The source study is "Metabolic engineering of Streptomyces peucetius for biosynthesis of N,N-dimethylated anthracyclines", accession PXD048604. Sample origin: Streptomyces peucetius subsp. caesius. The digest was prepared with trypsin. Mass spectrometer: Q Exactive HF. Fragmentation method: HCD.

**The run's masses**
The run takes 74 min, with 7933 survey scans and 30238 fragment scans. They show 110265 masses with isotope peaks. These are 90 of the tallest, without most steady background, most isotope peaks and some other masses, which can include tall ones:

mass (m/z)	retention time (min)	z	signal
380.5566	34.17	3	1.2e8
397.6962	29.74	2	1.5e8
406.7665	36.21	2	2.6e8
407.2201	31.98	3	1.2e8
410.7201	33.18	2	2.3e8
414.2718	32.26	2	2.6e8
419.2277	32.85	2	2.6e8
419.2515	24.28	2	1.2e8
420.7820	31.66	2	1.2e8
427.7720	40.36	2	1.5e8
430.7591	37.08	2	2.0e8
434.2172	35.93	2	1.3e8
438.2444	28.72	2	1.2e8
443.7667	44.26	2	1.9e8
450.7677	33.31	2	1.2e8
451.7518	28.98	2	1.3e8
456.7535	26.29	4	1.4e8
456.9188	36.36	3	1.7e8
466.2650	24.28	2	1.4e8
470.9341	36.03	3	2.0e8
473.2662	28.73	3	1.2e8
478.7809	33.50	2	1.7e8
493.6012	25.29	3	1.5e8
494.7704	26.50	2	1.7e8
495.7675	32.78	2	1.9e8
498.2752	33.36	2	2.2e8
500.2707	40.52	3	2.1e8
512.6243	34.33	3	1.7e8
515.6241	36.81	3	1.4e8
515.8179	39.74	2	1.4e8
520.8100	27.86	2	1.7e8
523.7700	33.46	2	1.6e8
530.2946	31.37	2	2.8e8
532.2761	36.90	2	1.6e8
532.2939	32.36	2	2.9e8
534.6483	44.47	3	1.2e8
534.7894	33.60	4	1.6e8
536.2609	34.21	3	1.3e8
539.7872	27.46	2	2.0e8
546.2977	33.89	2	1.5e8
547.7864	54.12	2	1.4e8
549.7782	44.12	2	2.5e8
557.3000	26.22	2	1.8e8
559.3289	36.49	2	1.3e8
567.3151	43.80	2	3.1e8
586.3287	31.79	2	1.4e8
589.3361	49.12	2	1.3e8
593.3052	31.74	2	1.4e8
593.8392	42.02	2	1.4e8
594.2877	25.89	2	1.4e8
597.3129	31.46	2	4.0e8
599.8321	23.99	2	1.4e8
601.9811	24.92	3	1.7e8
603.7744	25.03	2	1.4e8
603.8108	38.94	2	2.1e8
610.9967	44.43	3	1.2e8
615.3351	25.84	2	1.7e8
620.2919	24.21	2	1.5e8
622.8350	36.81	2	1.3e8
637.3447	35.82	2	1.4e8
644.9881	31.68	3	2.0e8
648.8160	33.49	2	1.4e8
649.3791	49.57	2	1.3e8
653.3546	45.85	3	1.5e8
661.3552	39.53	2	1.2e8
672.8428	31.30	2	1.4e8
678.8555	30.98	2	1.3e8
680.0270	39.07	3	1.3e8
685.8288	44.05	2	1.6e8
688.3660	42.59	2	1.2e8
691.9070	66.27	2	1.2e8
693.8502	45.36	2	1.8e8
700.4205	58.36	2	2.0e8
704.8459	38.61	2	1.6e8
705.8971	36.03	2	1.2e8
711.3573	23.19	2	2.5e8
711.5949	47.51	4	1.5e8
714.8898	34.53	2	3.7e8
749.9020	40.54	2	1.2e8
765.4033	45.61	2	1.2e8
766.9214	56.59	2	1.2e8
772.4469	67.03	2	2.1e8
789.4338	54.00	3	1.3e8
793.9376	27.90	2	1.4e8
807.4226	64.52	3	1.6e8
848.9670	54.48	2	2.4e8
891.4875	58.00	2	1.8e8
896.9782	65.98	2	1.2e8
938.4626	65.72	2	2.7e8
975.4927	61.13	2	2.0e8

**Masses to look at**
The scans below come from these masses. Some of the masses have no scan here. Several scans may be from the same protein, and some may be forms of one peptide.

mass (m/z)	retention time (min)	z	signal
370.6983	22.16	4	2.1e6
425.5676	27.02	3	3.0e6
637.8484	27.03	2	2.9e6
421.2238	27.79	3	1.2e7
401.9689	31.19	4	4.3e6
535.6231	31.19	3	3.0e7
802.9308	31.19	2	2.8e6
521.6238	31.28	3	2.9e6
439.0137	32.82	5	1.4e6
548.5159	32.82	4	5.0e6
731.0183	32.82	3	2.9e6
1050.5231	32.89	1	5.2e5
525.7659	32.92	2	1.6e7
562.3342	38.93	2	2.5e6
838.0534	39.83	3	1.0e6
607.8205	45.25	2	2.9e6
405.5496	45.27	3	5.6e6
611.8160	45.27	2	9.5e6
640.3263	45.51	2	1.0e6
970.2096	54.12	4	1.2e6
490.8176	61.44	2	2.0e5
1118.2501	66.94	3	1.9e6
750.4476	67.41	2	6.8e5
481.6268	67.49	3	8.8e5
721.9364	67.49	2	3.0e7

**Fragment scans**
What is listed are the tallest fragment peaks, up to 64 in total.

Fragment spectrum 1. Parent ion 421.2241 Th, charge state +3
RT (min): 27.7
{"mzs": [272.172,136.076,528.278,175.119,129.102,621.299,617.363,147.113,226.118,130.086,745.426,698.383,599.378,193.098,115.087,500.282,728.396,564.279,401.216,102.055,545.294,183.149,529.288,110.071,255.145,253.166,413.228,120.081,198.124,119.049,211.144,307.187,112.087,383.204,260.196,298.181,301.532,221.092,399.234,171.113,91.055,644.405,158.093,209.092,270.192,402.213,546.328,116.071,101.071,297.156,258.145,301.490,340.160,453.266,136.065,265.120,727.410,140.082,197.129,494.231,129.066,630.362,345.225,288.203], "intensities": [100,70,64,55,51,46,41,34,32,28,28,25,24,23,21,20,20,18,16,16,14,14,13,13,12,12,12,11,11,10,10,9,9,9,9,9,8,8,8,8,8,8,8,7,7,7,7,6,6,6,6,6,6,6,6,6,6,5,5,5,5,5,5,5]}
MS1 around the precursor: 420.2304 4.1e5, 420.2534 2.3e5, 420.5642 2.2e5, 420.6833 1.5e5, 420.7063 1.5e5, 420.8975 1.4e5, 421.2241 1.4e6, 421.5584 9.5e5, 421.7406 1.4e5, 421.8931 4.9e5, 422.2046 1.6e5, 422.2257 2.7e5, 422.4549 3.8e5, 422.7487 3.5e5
What each peak is: 175.119: y1 +R, 272.172: y2 +P, 401.216: y3 +E, 564.279: y4 +Y, 621.299: y5 +G, 270.192: b2 +IR, 399.234: b3 +E, 528.278: b4 +E, 698.383: b6 +LG, 158.093: y1-NH3, 255.145: y2-NH3, 383.204: y3-H2O, 253.166: b2-NH3, 500.282: a4, 171.113: int(LG), 193.098: int(GY-CO), 221.092: int(GY), 102.055: imm. E, 112.087: imm. R-NH3, 136.076: imm. Y
Candidates:
1) IREELGYEPR, 99%
Source protein: dTDP-glucose 4,6-dehydratase (rfbB, A0ABY6I541)

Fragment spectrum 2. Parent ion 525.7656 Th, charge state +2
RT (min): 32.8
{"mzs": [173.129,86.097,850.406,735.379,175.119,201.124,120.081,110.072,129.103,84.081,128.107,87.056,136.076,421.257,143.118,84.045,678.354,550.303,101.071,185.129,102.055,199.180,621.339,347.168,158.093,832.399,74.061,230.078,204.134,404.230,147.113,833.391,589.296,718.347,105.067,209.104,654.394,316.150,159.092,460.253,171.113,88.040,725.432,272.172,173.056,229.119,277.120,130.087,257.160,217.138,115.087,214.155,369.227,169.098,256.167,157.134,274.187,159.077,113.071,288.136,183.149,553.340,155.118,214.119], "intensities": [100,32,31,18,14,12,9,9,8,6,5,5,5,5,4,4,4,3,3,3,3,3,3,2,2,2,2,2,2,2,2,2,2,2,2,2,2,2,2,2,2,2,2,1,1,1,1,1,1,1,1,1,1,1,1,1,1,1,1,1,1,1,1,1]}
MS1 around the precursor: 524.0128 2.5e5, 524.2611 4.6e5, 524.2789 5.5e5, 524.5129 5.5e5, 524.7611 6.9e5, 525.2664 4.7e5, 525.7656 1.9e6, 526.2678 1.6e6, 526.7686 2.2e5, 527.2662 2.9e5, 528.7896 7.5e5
What each peak is: 175.119: y1 +R, 274.187: y2 +V, 421.257: y3 +F, 550.303: y4 +E, 621.339: y5 +A, 678.354: y6 +G, 735.379: y7 +G, 850.406: y8 +D, 201.124: b2 +SI, 316.150: b3 +D, 158.093: y1-NH3, 257.160: y2-NH3, 404.230: y3-NH3, 718.347: y7-NH3, 832.399: y8-H2O, 173.129: a2, 173.056: int(DG), 229.119: int(ID), 230.078: int(DGG), 277.120: int(EF), 84.045: imm. E-H2O, 86.097: imm. L/I, 88.040: imm. D, 102.055: imm. E, 120.081: imm. F
Candidates:
1) SIDGGAEFVR, 99%
Source protein: dTDP-glucose 4,6-dehydratase (rfbB, A0ABY6I541)

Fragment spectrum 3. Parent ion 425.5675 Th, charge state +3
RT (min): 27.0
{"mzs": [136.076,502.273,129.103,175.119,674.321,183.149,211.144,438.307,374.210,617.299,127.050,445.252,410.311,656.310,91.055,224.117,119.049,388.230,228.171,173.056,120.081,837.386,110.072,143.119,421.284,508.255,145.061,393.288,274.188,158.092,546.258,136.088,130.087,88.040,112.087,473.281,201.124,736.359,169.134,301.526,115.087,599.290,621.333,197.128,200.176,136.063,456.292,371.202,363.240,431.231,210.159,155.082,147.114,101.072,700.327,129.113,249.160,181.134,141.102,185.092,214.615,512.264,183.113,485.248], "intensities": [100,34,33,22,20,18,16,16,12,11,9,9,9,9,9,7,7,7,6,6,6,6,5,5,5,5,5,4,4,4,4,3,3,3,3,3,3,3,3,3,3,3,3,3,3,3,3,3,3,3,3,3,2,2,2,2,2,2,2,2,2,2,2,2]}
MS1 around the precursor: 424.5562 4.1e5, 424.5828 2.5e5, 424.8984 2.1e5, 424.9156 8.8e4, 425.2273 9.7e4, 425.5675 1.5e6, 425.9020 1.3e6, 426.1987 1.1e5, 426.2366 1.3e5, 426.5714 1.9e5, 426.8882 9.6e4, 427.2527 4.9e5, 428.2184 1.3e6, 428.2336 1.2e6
What each peak is: 175.119: y1 +R, 274.188: y2 +V, 388.230: y3 +N, 445.252: y4 +G, 502.273: y5 +G, 617.299: y6 +D, 674.321: y7 +G, 837.386: y8 +Y, 228.171: b2 +KV, 438.307: b4 +PL, 158.092: y1-NH3, 371.202: y3-NH3, 214.615: y4-NH3++, 485.248: y5-NH3, 599.290: y6-H2O, 656.310: y7-H2O, 210.159: b2-H2O, 211.144: b2-NH3, 421.284: b4-NH3, 200.176: a2, 410.311: a4, 145.061: int(GD-CO), 169.134: int(VP-CO), 173.056: int(GD), 197.128: int(VP), 374.210: int(PLY), 431.231: int(PLYG), 546.258: int(PLYGD), 88.040: imm. D, 112.087: imm. R-NH3, 129.113: imm. R, 136.076: imm. Y
Candidates:
1) KVPLYGDGGNVR, 99%
Source protein: dTDP-glucose 4,6-dehydratase (rfbB, A0ABY6I541)

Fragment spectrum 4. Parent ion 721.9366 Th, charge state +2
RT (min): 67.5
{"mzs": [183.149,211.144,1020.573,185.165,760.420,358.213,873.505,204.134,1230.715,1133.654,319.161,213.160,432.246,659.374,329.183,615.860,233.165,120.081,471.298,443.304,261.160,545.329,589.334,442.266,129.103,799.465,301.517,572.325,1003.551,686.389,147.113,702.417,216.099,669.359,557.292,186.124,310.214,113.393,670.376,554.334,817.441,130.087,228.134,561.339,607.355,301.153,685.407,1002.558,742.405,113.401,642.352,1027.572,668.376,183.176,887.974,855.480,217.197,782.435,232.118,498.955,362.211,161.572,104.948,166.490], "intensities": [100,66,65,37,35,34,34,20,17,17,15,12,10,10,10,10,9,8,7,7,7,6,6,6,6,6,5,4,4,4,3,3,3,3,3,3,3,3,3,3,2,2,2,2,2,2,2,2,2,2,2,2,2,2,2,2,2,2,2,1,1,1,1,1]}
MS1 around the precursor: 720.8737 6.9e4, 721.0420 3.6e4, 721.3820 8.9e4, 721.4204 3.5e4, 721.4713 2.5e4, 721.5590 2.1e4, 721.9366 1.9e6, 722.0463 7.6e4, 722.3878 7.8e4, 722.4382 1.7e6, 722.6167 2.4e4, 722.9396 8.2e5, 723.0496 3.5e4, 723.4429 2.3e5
What each peak is: 147.113: y1 +K, 204.134: y2 +G, 319.161: y3 +D, 432.246: y4 +L, 545.329: y5 +L, 659.374: y6 +N, 760.420: y7 +T, 873.505: y8 +I, 1020.573: y9 +F, 1133.654: y10 +L, 1230.715: y11 +P, 615.860: y11++, 213.160: b2 +VI, 310.214: b3 +P, 129.103: y1-H2O, 130.087: y1-NH3, 186.124: y2-H2O, 301.153: y3-H2O, 642.352: y6-NH3, 742.405: y7-H2O, 1002.558: y9-H2O, 1003.551: y9-NH3, 185.165: a2, 183.149: int(IP-CO), 211.144: int(IP), 216.099: int(TN), 228.134: int(NL), 233.165: int(LF-CO), 261.160: int(LF), 329.183: int(ITN), 358.213: int(PLF), 442.266: int(ITNL), 471.298: int(IPLF), 686.389: int(PLFITN), 120.081: imm. F
Candidates:
1) VIPLFITNLLDGK, 99%
Source protein: dTDP-glucose 4,6-dehydratase (rfbB, A0ABY6I541)

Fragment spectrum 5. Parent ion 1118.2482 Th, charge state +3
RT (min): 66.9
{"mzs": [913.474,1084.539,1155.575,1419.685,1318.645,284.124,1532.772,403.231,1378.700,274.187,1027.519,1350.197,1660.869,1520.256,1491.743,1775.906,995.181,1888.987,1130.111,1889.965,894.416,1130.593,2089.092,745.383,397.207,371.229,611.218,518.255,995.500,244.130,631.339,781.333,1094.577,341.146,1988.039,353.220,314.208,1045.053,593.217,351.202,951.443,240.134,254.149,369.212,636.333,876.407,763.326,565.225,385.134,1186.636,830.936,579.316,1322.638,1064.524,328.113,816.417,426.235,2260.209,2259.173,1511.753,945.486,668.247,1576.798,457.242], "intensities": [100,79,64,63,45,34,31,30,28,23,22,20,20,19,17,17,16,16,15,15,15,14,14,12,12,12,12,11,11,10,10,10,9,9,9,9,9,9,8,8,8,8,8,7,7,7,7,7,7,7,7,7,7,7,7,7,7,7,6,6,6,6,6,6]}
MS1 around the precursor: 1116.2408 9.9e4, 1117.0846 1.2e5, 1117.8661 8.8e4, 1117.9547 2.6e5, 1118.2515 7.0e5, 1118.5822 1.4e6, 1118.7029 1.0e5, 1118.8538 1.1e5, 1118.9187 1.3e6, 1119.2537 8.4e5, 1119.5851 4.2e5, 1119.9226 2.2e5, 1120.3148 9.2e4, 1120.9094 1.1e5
What each peak is: none made
Candidates: no peptide assigned

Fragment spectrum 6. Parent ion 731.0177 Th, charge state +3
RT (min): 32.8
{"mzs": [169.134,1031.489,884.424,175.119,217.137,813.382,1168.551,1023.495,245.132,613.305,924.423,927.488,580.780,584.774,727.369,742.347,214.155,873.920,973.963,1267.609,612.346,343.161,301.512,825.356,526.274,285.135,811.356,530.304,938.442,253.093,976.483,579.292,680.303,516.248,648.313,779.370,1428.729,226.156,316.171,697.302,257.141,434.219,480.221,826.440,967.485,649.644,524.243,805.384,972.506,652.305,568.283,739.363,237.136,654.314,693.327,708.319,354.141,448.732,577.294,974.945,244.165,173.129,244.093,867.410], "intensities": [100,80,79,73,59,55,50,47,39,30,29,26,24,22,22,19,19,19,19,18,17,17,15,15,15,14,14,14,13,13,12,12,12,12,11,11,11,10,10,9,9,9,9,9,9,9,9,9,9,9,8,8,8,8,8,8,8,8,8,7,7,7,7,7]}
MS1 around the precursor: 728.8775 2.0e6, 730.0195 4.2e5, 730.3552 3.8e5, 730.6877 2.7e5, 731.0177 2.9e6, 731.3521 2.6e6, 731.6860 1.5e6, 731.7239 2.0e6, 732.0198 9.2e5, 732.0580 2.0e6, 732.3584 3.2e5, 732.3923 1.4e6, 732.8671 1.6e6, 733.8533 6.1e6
What each peak is: 175.119: y1 +R, 526.274: y4 +HVD, 613.305: y5 +S, 742.347: y6 +E, 813.382: y7 +A, 884.424: y8 +A, 1031.489: y9 +F, 516.248: y9++, 1168.551: y10 +H, 584.774: y10++, 1267.609: y11 +V, 805.384: y14++ +DQV, 873.920: y15++ +H, 938.442: y16++ +E, 973.963: y17++ +A, 649.644: y17+++, 693.327: y18+++ +M, 245.132: b2 +LM, 316.171: b3 +A, 697.302: b6 +EHD, 825.356: b7 +Q, 924.423: b8 +V, 1023.495: b9 +V, 580.780: b10++ +H, 654.314: b11++ +F, 739.363: y13-NH3++, 217.137: a2, 237.136: int(VH), 244.093: int(DQ), 253.093: int(HD), 257.141: int(HF-CO), 285.135: int(HF), 343.161: int(DQV), 354.141: int(ESH), 480.221: int(HDQV)
Candidates:
1) LMAEHDQVVHFAAESHVDR, 99%
Source protein: dTDP-glucose 4,6-dehydratase (rfbB, A0ABY6I541)

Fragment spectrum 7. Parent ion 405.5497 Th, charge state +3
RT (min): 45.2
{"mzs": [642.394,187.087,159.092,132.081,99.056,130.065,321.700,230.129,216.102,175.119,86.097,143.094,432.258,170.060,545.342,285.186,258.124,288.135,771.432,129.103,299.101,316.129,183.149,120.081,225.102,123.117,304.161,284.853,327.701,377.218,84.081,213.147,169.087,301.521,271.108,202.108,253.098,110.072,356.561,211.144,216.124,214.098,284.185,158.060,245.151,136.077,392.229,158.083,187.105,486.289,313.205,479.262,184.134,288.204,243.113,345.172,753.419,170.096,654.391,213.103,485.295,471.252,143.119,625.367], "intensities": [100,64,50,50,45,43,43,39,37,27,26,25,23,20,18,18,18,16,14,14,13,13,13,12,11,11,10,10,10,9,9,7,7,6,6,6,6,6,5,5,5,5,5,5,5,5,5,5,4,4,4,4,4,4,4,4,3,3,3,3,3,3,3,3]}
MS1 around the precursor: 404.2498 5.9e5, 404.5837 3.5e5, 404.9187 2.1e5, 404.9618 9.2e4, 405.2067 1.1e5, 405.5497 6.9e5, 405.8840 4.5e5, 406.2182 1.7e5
What each peak is: 175.119: y1 +R, 304.161: y2 +E, 432.258: y3 +K, 545.342: y4 +L, 642.394: y5 +P, 321.700: y5++, 771.432: y6 +E, 479.262: y7++ +W, 258.124: b2 +AW, 625.367: y5-NH3, 753.419: y6-H2O, 377.218: y6-H2O++, 230.129: a2, 183.149: int(PL-CO), 211.144: int(PL), 288.135: int(WE-CO), 316.129: int(WE), 84.081: imm. K-NH3, 86.097: imm. L/I, 159.092: imm. W
Candidates:
1) AWWEPLKER, 99%
Source protein: dTDP-glucose 4,6-dehydratase (rfbB, A0ABY6I541)

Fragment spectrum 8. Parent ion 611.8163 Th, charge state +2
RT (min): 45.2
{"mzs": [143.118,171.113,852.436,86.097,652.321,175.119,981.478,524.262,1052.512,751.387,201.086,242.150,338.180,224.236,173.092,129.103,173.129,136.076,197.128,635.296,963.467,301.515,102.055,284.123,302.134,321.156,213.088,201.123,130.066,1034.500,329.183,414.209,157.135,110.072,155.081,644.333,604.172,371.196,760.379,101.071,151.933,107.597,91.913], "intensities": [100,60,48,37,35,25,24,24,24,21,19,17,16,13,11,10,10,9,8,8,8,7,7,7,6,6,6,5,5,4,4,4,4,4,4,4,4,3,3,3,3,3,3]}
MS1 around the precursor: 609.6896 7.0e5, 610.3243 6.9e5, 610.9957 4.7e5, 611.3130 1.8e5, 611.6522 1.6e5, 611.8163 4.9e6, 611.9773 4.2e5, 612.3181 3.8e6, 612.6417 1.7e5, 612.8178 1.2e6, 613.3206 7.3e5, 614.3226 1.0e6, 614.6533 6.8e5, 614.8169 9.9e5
What each peak is: 175.119: y1 +R, 338.180: y2 +Y, 524.262: y3 +W, 652.321: y4 +Q, 751.387: y5 +V, 852.436: y6 +T, 981.478: y7 +E, 1052.512: y8 +A, 171.113: b2 +GL, 242.150: b3 +A, 371.196: b4 +E, 321.156: y2-NH3, 635.296: y4-NH3, 963.467: y7-H2O, 1034.500: y8-H2O, 143.118: a2, 173.092: int(AE-CO), 173.129: int(TV-CO), 201.086: int(AE), 201.123: int(TV), 284.123: int(AET-H2O), 302.134: int(AET), 329.183: int(TVQ), 86.097: imm. L/I, 101.071: imm. Q, 102.055: imm. E, 136.076: imm. Y
Candidates:
1) GLAETVQWYR, 99%
Source protein: dTDP-glucose 4,6-dehydratase (rfbB, A0ABY6I541)

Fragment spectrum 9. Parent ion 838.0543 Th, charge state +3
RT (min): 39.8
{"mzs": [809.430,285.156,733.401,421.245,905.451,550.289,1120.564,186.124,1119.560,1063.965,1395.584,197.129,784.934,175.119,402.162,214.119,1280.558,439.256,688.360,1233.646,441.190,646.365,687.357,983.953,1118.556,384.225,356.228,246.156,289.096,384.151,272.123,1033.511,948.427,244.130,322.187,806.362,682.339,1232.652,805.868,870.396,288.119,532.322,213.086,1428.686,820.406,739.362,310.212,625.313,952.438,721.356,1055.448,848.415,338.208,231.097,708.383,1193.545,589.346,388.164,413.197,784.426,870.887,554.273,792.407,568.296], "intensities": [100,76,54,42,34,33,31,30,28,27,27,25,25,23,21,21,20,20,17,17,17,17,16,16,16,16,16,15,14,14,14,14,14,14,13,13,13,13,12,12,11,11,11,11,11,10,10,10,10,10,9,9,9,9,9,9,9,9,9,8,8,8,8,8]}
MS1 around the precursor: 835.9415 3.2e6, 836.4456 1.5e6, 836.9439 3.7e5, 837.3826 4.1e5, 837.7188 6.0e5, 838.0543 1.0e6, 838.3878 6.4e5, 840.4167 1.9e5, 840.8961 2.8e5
What each peak is: none made
Candidates: unassigned

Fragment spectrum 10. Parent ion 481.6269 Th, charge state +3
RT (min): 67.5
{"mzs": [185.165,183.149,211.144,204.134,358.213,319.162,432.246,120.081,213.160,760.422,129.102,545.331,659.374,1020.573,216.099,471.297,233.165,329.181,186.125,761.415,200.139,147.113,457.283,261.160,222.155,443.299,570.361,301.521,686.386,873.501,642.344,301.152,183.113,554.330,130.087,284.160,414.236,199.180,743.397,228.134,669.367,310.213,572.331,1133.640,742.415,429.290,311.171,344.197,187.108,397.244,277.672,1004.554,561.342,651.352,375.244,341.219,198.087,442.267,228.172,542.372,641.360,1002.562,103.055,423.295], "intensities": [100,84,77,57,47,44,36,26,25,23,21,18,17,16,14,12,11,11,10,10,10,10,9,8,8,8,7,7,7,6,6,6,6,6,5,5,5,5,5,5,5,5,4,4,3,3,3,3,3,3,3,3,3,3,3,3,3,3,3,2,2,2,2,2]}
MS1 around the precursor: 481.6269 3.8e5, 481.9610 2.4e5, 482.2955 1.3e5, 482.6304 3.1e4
The same neutral mass as scan 4, at another charge and at about the same time. Recurring here: scan 4's y2, y3, y4, y5, y6, y7, y8 and y9.
What each peak is: 147.113: y1 +K, 204.134: y2 +G, 319.162: y3 +D, 432.246: y4 +L, 545.331: y5 +L, 659.374: y6 +N, 760.422: y7 +T, 873.501: y8 +I, 1020.573: y9 +F, 213.160: b2 +VI, 310.213: b3 +P, 423.295: b4 +L, 570.361: b5 +F, 129.102: y1-H2O, 130.087: y1-NH3, 186.125: y2-H2O, 187.108: y2-NH3, 301.152: y3-H2O, 414.236: y4-H2O, 641.360: y6-H2O, 642.344: y6-NH3, 742.415: y7-H2O, 743.397: y7-NH3, 1002.562: y9-H2O, 185.165: a2, 542.372: a5, 183.149: int(IP-CO), 198.087: int(TN-H2O), 200.139: int(NL-CO), 211.144: int(IP), 216.099: int(TN), 228.134: int(NL), 233.165: int(LF-CO), 261.160: int(LF), 311.171: int(ITN-H2O), 329.181: int(ITN), 341.219: int(NLL), 358.213: int(PLF), 442.267: int(ITNL), 471.297: int(IPLF), 686.386: int(PLFITN), 120.081: imm. F
Candidates:
1) VIPLFITNLLDGK, 99%
Source protein: dTDP-glucose 4,6-dehydratase (rfbB, A0ABY6I541)

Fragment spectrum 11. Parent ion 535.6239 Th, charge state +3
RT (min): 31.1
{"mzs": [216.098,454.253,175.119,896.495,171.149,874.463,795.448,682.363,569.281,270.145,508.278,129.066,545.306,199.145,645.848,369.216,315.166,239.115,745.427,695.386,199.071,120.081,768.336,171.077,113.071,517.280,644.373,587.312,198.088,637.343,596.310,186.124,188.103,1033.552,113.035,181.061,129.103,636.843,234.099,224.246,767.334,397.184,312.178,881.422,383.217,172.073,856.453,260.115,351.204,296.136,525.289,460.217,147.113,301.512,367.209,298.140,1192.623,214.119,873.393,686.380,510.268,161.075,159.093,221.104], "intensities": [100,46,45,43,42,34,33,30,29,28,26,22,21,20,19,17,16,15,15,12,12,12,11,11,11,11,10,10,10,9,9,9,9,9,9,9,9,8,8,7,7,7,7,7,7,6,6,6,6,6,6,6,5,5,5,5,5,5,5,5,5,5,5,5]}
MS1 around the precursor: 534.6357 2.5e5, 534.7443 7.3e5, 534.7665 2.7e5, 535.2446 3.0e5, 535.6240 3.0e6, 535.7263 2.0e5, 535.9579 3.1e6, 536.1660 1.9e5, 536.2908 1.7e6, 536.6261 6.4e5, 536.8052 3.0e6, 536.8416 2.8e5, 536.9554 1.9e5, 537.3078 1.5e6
What each peak is: 175.119: y1 +R, 312.178: y2 +H, 383.217: y3 +A, 454.253: y4 +A, 569.281: y5 +D, 682.363: y6 +I, 795.448: y7 +L, 896.495: y8 +T, 1033.552: y9 +H, 517.280: y9++, 596.310: y11++ +GT, 645.848: y12++ +V, 695.386: y13++ +V, 216.098: b2 +TN, 315.166: b3 +V, 508.278: y9-H2O++, 587.312: y11-H2O++, 636.843: y12-H2O++, 637.343: y12-NH3++, 686.380: y13-H2O++, 198.088: b2-H2O, 199.071: b2-NH3, 298.140: b3-NH3, 188.103: a2, 171.149: int(VV-CO), 186.124: int(NV-CO), 199.145: int(VV), 214.119: int(NV), 221.104: int(TH-H2O), 239.115: int(TH), 296.136: int(GTH), 397.184: int(GTHT)
Candidates:
1) TNVVGTHTLIDAAHR, 99%
Source protein: dTDP-glucose 4,6-dehydratase (rfbB, A0ABY6I541)

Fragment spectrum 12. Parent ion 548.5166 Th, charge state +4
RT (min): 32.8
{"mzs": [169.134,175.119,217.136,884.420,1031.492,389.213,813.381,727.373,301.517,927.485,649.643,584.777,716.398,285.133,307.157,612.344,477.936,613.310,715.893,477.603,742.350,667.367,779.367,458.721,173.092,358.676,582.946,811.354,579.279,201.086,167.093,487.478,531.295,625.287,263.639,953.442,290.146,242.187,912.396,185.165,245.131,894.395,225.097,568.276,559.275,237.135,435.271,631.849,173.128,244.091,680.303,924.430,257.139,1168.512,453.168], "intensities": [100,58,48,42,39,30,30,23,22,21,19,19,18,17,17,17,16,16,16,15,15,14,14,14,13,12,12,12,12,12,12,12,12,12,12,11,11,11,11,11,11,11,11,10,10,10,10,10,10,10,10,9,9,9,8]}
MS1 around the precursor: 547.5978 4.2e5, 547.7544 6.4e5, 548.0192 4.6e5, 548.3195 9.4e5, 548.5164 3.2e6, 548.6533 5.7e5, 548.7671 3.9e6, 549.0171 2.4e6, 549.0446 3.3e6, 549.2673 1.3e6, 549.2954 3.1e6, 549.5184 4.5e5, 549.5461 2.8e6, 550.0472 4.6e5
Same neutral mass as scan 6, in a different charge state and at about the same time. Shared peaks include scan 6's y1, y5, y6, y7, y8, y9, y10++ and y17+++.
What each peak is: 175.119: y1 +R, 290.146: y2 +D, 389.213: y3 +V, 263.639: y4++ +H, 613.310: y5 +S, 307.157: y5++, 742.350: y6 +E, 813.381: y7 +A, 884.420: y8 +A, 1031.492: y9 +F, 584.777: y10++ +H, 582.946: y15+++, 649.643: y17+++ +AE, 245.131: b2 +LM, 924.430: b8, 217.136: a2
Candidates:
1) LMAEHDQVVHFAAESHVDR, 99%
Source protein: dTDP-glucose 4,6-dehydratase (rfbB, A0ABY6I541)

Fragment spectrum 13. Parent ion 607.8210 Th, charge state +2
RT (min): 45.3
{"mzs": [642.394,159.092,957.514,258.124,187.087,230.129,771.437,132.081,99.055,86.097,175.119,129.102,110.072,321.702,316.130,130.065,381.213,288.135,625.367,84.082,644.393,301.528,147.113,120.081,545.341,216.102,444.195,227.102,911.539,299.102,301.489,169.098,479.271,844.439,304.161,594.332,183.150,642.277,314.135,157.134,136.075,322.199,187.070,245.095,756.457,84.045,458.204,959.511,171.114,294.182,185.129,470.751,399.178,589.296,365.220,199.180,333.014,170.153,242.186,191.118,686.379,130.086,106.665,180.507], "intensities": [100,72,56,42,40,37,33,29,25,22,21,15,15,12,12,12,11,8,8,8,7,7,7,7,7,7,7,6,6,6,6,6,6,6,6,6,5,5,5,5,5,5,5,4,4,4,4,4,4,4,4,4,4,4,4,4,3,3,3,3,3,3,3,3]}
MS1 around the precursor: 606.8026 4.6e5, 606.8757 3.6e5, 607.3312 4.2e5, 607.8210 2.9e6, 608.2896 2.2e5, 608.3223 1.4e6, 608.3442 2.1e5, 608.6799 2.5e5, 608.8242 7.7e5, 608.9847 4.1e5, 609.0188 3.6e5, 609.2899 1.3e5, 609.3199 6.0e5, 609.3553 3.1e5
The same neutral mass as scan 7, at another charge and at about the same time. Shared peaks include scan 7's b2, y1, y2, y4, y5, y5++ and y6.
What each peak is: 175.119: y1 +R, 304.161: y2 +E, 545.341: y4 +LK, 642.394: y5 +P, 321.702: y5++, 771.437: y6 +E, 957.514: y7 +W, 258.124: b2 +AW, 625.367: y5-NH3, 470.751: y7-NH3++, 230.129: a2, 227.102: int(EP), 242.186: int(LK), 288.135: int(WE-CO), 316.130: int(WE), 84.045: imm. E-H2O, 84.082: imm. K-NH3, 86.097: imm. L/I, 159.092: imm. W
Candidates:
1) AWWEPLKER, 99%
Source protein: dTDP-glucose 4,6-dehydratase (rfbB, A0ABY6I541)

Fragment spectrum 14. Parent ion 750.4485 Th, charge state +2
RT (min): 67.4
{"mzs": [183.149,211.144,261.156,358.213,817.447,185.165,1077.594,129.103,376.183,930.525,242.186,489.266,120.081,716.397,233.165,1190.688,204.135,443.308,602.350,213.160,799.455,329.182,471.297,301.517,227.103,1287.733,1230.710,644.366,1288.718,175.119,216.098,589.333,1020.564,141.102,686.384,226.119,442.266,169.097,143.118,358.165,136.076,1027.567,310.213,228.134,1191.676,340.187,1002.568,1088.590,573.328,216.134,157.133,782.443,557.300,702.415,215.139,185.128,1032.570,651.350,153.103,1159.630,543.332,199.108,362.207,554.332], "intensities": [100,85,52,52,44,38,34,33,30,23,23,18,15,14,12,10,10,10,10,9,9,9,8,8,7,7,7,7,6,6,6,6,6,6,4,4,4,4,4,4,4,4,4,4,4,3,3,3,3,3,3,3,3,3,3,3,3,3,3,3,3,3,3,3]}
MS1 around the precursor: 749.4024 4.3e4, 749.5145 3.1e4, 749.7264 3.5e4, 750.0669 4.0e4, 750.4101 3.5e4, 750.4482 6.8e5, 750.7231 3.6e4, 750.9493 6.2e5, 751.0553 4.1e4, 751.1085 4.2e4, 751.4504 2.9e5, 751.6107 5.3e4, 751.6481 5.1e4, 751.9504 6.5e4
Compared with scan 10, this peptide measures about 57.02 Da heavier. The peaks in common include scan 10's b2 and b3. Moved by the same mass: scan 10's y1 to 204.135, y2 to 261.156, y3 to 376.183, y4 to 489.266, y5 to 602.350.
What each peak is: 204.135: y1 +K(cam), 261.156: y2 +G, 376.183: y3 +D, 489.266: y4 +L, 602.350: y5 +L, 716.397: y6 +N, 817.447: y7 +T, 930.525: y8 +I, 1077.594: y9 +F, 1190.688: y10 +L, 1287.733: y11 +P, 644.366: y11++, 213.160: b2 +VI, 310.213: b3 +P, 185.165: a2, 183.149: int(IP-CO), 211.144: int(IP), 215.139: int(IT), 216.098: int(TN), 228.134: int(NL), 329.182: int(ITN), 358.213: int(PLF), 362.207: int(FIT), 442.266: int(ITNL), 471.297: int(IPLF), 686.384: int(PLFITN), 120.081: imm. F
Candidates:
1) VIPLFITNLLDGK(cam), 60%
2) VIPLFITNLLD(cam)GK, 15%
3) other, 25%
Same sequence; the site is what is uncertain.
Source protein: dTDP-glucose 4,6-dehydratase (rfbB, A0ABY6I541), if the peptide is right

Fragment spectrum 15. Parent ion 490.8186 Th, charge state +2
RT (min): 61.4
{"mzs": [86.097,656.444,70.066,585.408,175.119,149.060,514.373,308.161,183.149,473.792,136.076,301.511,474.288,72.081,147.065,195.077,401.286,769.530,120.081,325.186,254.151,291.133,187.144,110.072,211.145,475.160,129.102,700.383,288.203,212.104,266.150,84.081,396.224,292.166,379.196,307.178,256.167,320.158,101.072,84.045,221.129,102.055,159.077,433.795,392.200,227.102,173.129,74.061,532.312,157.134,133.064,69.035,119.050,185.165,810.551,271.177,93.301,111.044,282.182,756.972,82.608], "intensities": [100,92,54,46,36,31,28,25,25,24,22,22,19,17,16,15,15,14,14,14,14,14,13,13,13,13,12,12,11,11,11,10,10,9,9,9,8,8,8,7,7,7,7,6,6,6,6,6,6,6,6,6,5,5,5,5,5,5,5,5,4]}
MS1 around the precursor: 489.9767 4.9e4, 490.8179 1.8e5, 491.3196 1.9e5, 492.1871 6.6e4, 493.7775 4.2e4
What each peak is: 175.119: y1 +R, 288.203: y2 +L, 401.286: y3 +L, 514.373: y4 +L, 585.408: y5 +A, 656.444: y6 +A, 769.530: y7 +L, 433.795: y8++ +P, 212.104: b2 +NP, 325.186: b3 +L, 396.224: b4 +A, 271.177: y2-NH3, 195.077: b2-NH3, 307.178: b3-H2O, 308.161: b3-NH3, 379.196: b4-NH3, 183.149: int(PL-CO), 211.145: int(PL), 256.167: int(LAA), 282.182: int(PLA), 70.066: imm. P, 86.097: imm. L/I
Candidates:
1) NPLAALLLR, 99%
Source protein: histidine kinase (OGH68_27340, A0ABY6IG27)

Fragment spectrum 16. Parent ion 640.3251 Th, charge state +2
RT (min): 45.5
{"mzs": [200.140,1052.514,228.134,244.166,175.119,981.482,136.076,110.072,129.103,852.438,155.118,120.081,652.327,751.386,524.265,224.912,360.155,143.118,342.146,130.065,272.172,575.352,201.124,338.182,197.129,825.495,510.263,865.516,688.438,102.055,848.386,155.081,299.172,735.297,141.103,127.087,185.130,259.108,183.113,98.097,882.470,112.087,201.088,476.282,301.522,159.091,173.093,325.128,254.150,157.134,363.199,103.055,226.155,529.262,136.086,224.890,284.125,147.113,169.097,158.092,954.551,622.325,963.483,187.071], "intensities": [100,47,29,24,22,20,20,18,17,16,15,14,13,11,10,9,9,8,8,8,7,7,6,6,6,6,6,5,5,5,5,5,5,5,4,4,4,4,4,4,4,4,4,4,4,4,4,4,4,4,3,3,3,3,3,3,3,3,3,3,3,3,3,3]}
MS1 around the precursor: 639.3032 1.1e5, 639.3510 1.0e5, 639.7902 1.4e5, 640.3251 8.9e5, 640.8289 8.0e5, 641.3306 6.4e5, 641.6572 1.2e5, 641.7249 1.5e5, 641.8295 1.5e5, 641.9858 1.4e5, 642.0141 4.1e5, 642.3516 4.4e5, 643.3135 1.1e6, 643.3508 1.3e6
Relative to scan 8, this peptide measures about 57.02 Da heavier. Shared peaks include that scan's y1, y2, y3, y4, y5, y6, y7 and y8. Moved by the same mass: scan 8's b2 to 228.134, b3 to 299.172.
What each peak is: 175.119: y1 +R, 338.182: y2 +Y, 524.265: y3 +W, 652.327: y4 +Q, 751.386: y5 +V, 852.438: y6 +T, 981.482: y7 +E, 1052.514: y8 +A, 228.134: b2 +(cam)-GL, 299.172: b3 +A, 529.262: b5 +ET, 158.092: y1-NH3, 963.483: y7-H2O, 200.140: a2, 157.134: int(LA-CO), 173.093: int(AE-CO), 183.113: int(TV-H2O), 185.130: int(LA), 201.088: int(AE), 201.124: int(TV), 102.055: imm. E, 112.087: imm. R-NH3, 136.076: imm. Y, 159.091: imm. W
Candidates:
1) (cam)-GLAETVQWYR, 65%
2) other, 35%
Source protein: dTDP-glucose 4,6-dehydratase (rfbB, A0ABY6I541), if the peptide is right

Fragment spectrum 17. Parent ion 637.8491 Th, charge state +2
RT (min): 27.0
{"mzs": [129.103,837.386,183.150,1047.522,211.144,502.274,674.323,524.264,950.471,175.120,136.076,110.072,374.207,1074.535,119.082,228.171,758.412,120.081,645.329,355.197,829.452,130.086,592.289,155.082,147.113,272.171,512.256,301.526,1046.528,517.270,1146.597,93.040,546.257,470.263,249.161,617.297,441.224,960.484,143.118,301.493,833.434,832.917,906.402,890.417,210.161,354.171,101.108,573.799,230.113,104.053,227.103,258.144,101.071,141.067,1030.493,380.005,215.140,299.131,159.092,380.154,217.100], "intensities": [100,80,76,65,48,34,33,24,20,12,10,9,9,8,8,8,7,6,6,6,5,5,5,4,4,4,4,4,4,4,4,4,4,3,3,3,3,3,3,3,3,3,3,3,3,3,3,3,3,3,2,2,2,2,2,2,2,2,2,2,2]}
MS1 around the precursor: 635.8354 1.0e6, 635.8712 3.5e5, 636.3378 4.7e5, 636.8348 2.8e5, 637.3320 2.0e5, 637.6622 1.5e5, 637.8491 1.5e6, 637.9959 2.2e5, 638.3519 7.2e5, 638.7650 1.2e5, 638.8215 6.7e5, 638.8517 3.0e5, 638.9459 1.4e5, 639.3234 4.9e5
The same neutral mass as scan 3, in a different charge state and at about the same time. Recurring here: scan 3's b2, y1, y5, y6, y7 and y8.
What each peak is: 175.120: y1 +R, 502.274: y5, 617.297: y6 +D, 674.323: y7 +G, 837.386: y8 +Y, 950.471: y9 +L, 1047.522: y10 +P, 524.264: y10++, 1146.597: y11 +V, 573.799: y11++, 228.171: b2 +KV, 1030.493: y10-NH3, 210.161: b2-H2O, 211.144: b2-NH3, 101.108: a1, 374.207: int(PLY), 546.257: int(PLYGD), 136.076: imm. Y
Candidates:
1) KVPLYGDGGNVR, 99%
Source protein: dTDP-glucose 4,6-dehydratase (rfbB, A0ABY6I541)

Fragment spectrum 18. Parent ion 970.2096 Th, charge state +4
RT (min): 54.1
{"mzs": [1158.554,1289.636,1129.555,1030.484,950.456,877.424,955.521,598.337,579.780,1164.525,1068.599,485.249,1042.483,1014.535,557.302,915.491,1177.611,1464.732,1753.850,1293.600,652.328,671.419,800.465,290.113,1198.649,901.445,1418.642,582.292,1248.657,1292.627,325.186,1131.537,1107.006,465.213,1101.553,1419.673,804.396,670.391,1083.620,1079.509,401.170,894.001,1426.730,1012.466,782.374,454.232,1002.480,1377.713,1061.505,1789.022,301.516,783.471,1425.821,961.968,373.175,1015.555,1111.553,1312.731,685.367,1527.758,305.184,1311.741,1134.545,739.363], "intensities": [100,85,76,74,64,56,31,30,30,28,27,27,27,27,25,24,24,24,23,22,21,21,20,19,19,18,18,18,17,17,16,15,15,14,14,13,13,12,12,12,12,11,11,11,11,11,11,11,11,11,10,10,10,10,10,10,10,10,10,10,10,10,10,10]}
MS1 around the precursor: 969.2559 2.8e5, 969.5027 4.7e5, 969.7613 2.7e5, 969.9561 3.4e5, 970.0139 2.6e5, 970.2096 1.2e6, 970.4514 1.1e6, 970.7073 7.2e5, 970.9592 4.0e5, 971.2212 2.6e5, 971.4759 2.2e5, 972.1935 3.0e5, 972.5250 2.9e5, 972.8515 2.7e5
What each peak is: 305.184: y3 +SAK, 652.328: y6 +PYS, 739.363: y7 +S, 950.456: y9 +PN, 1079.509: y10 +E, 1289.636: y12 +PL, 1527.758: y14 +TH, 1753.850: y16 +PE, 877.424: y16++, 1042.483: y19++ +GSW, 1107.006: y20++ +E, 1164.525: y21++ +D, 1131.537: y31+++, 485.249: b4, 598.337: b5 +I, 685.367: b6 +S, 901.445: b8 +TD, 1030.484: b9 +E, 1129.555: b10 +V, 1292.627: b11 +Y, 1061.505: y10-H2O, 961.968: y17-NH3++, 1012.466: b9-H2O, 1111.553: b10-H2O, 1418.642: b13-H2O, 1101.553: a10, 373.175: int(GSID), 454.232: int(LEPN), 465.213: int(PETH)
Candidates:
1) TFVHISTDEVYGSIDEGSWPETHPLEPNSPYSSAK at M+1, 99%
Source protein: dTDP-glucose 4,6-dehydratase (rfbB, A0ABY6I541)

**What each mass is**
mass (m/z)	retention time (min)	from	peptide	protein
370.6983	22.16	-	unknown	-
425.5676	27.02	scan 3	KVPLYGDGGNVR	rfbB
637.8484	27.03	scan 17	KVPLYGDGGNVR	rfbB
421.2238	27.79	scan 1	IREELGYEPR	rfbB
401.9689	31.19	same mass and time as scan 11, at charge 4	TNVVGTHTLIDAAHR	rfbB
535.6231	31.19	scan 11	TNVVGTHTLIDAAHR	rfbB
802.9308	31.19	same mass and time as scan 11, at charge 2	TNVVGTHTLIDAAHR	rfbB
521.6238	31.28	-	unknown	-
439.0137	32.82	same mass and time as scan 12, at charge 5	LMAEHDQVVHFAAESHVDR	rfbB
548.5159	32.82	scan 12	LMAEHDQVVHFAAESHVDR	rfbB
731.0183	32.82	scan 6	LMAEHDQVVHFAAESHVDR	rfbB
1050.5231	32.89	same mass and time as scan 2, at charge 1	SIDGGAEFVR	rfbB
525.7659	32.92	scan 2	SIDGGAEFVR	rfbB
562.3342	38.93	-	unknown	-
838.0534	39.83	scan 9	unknown	-
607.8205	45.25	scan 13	AWWEPLKER	rfbB
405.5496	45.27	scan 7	AWWEPLKER	rfbB
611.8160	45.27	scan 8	GLAETVQWYR	rfbB
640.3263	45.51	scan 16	(cam)-GLAETVQWYR (uncertain)	rfbB, if the peptide is right
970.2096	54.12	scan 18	TFVHISTDEVYGSIDEGSWPETHPLEPNSPYSSAK at M+1	rfbB
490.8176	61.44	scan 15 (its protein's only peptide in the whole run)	NPLAALLLR	histidine kinase (A0ABY6IG27) (rests on one peptide)
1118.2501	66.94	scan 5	unknown	-
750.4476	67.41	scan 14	VIPLFITNLLDGK(cam) (uncertain)	rfbB, if the peptide is right
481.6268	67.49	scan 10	VIPLFITNLLDGK	rfbB
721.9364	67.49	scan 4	VIPLFITNLLDGK	rfbB

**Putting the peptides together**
- Scans 1, 2, 3, 4, 6, 7, 8, 10, 11, 12, 13, 17 and 18: 9 peptides of dTDP-glucose 4,6-dehydratase (rfbB, A0ABY6I541). These scans cover residues 73-116, 121-155, 191-215, 289-298, 304-313 and 317-325 of its 328 residues. Scans 14 and 16 may belong here too.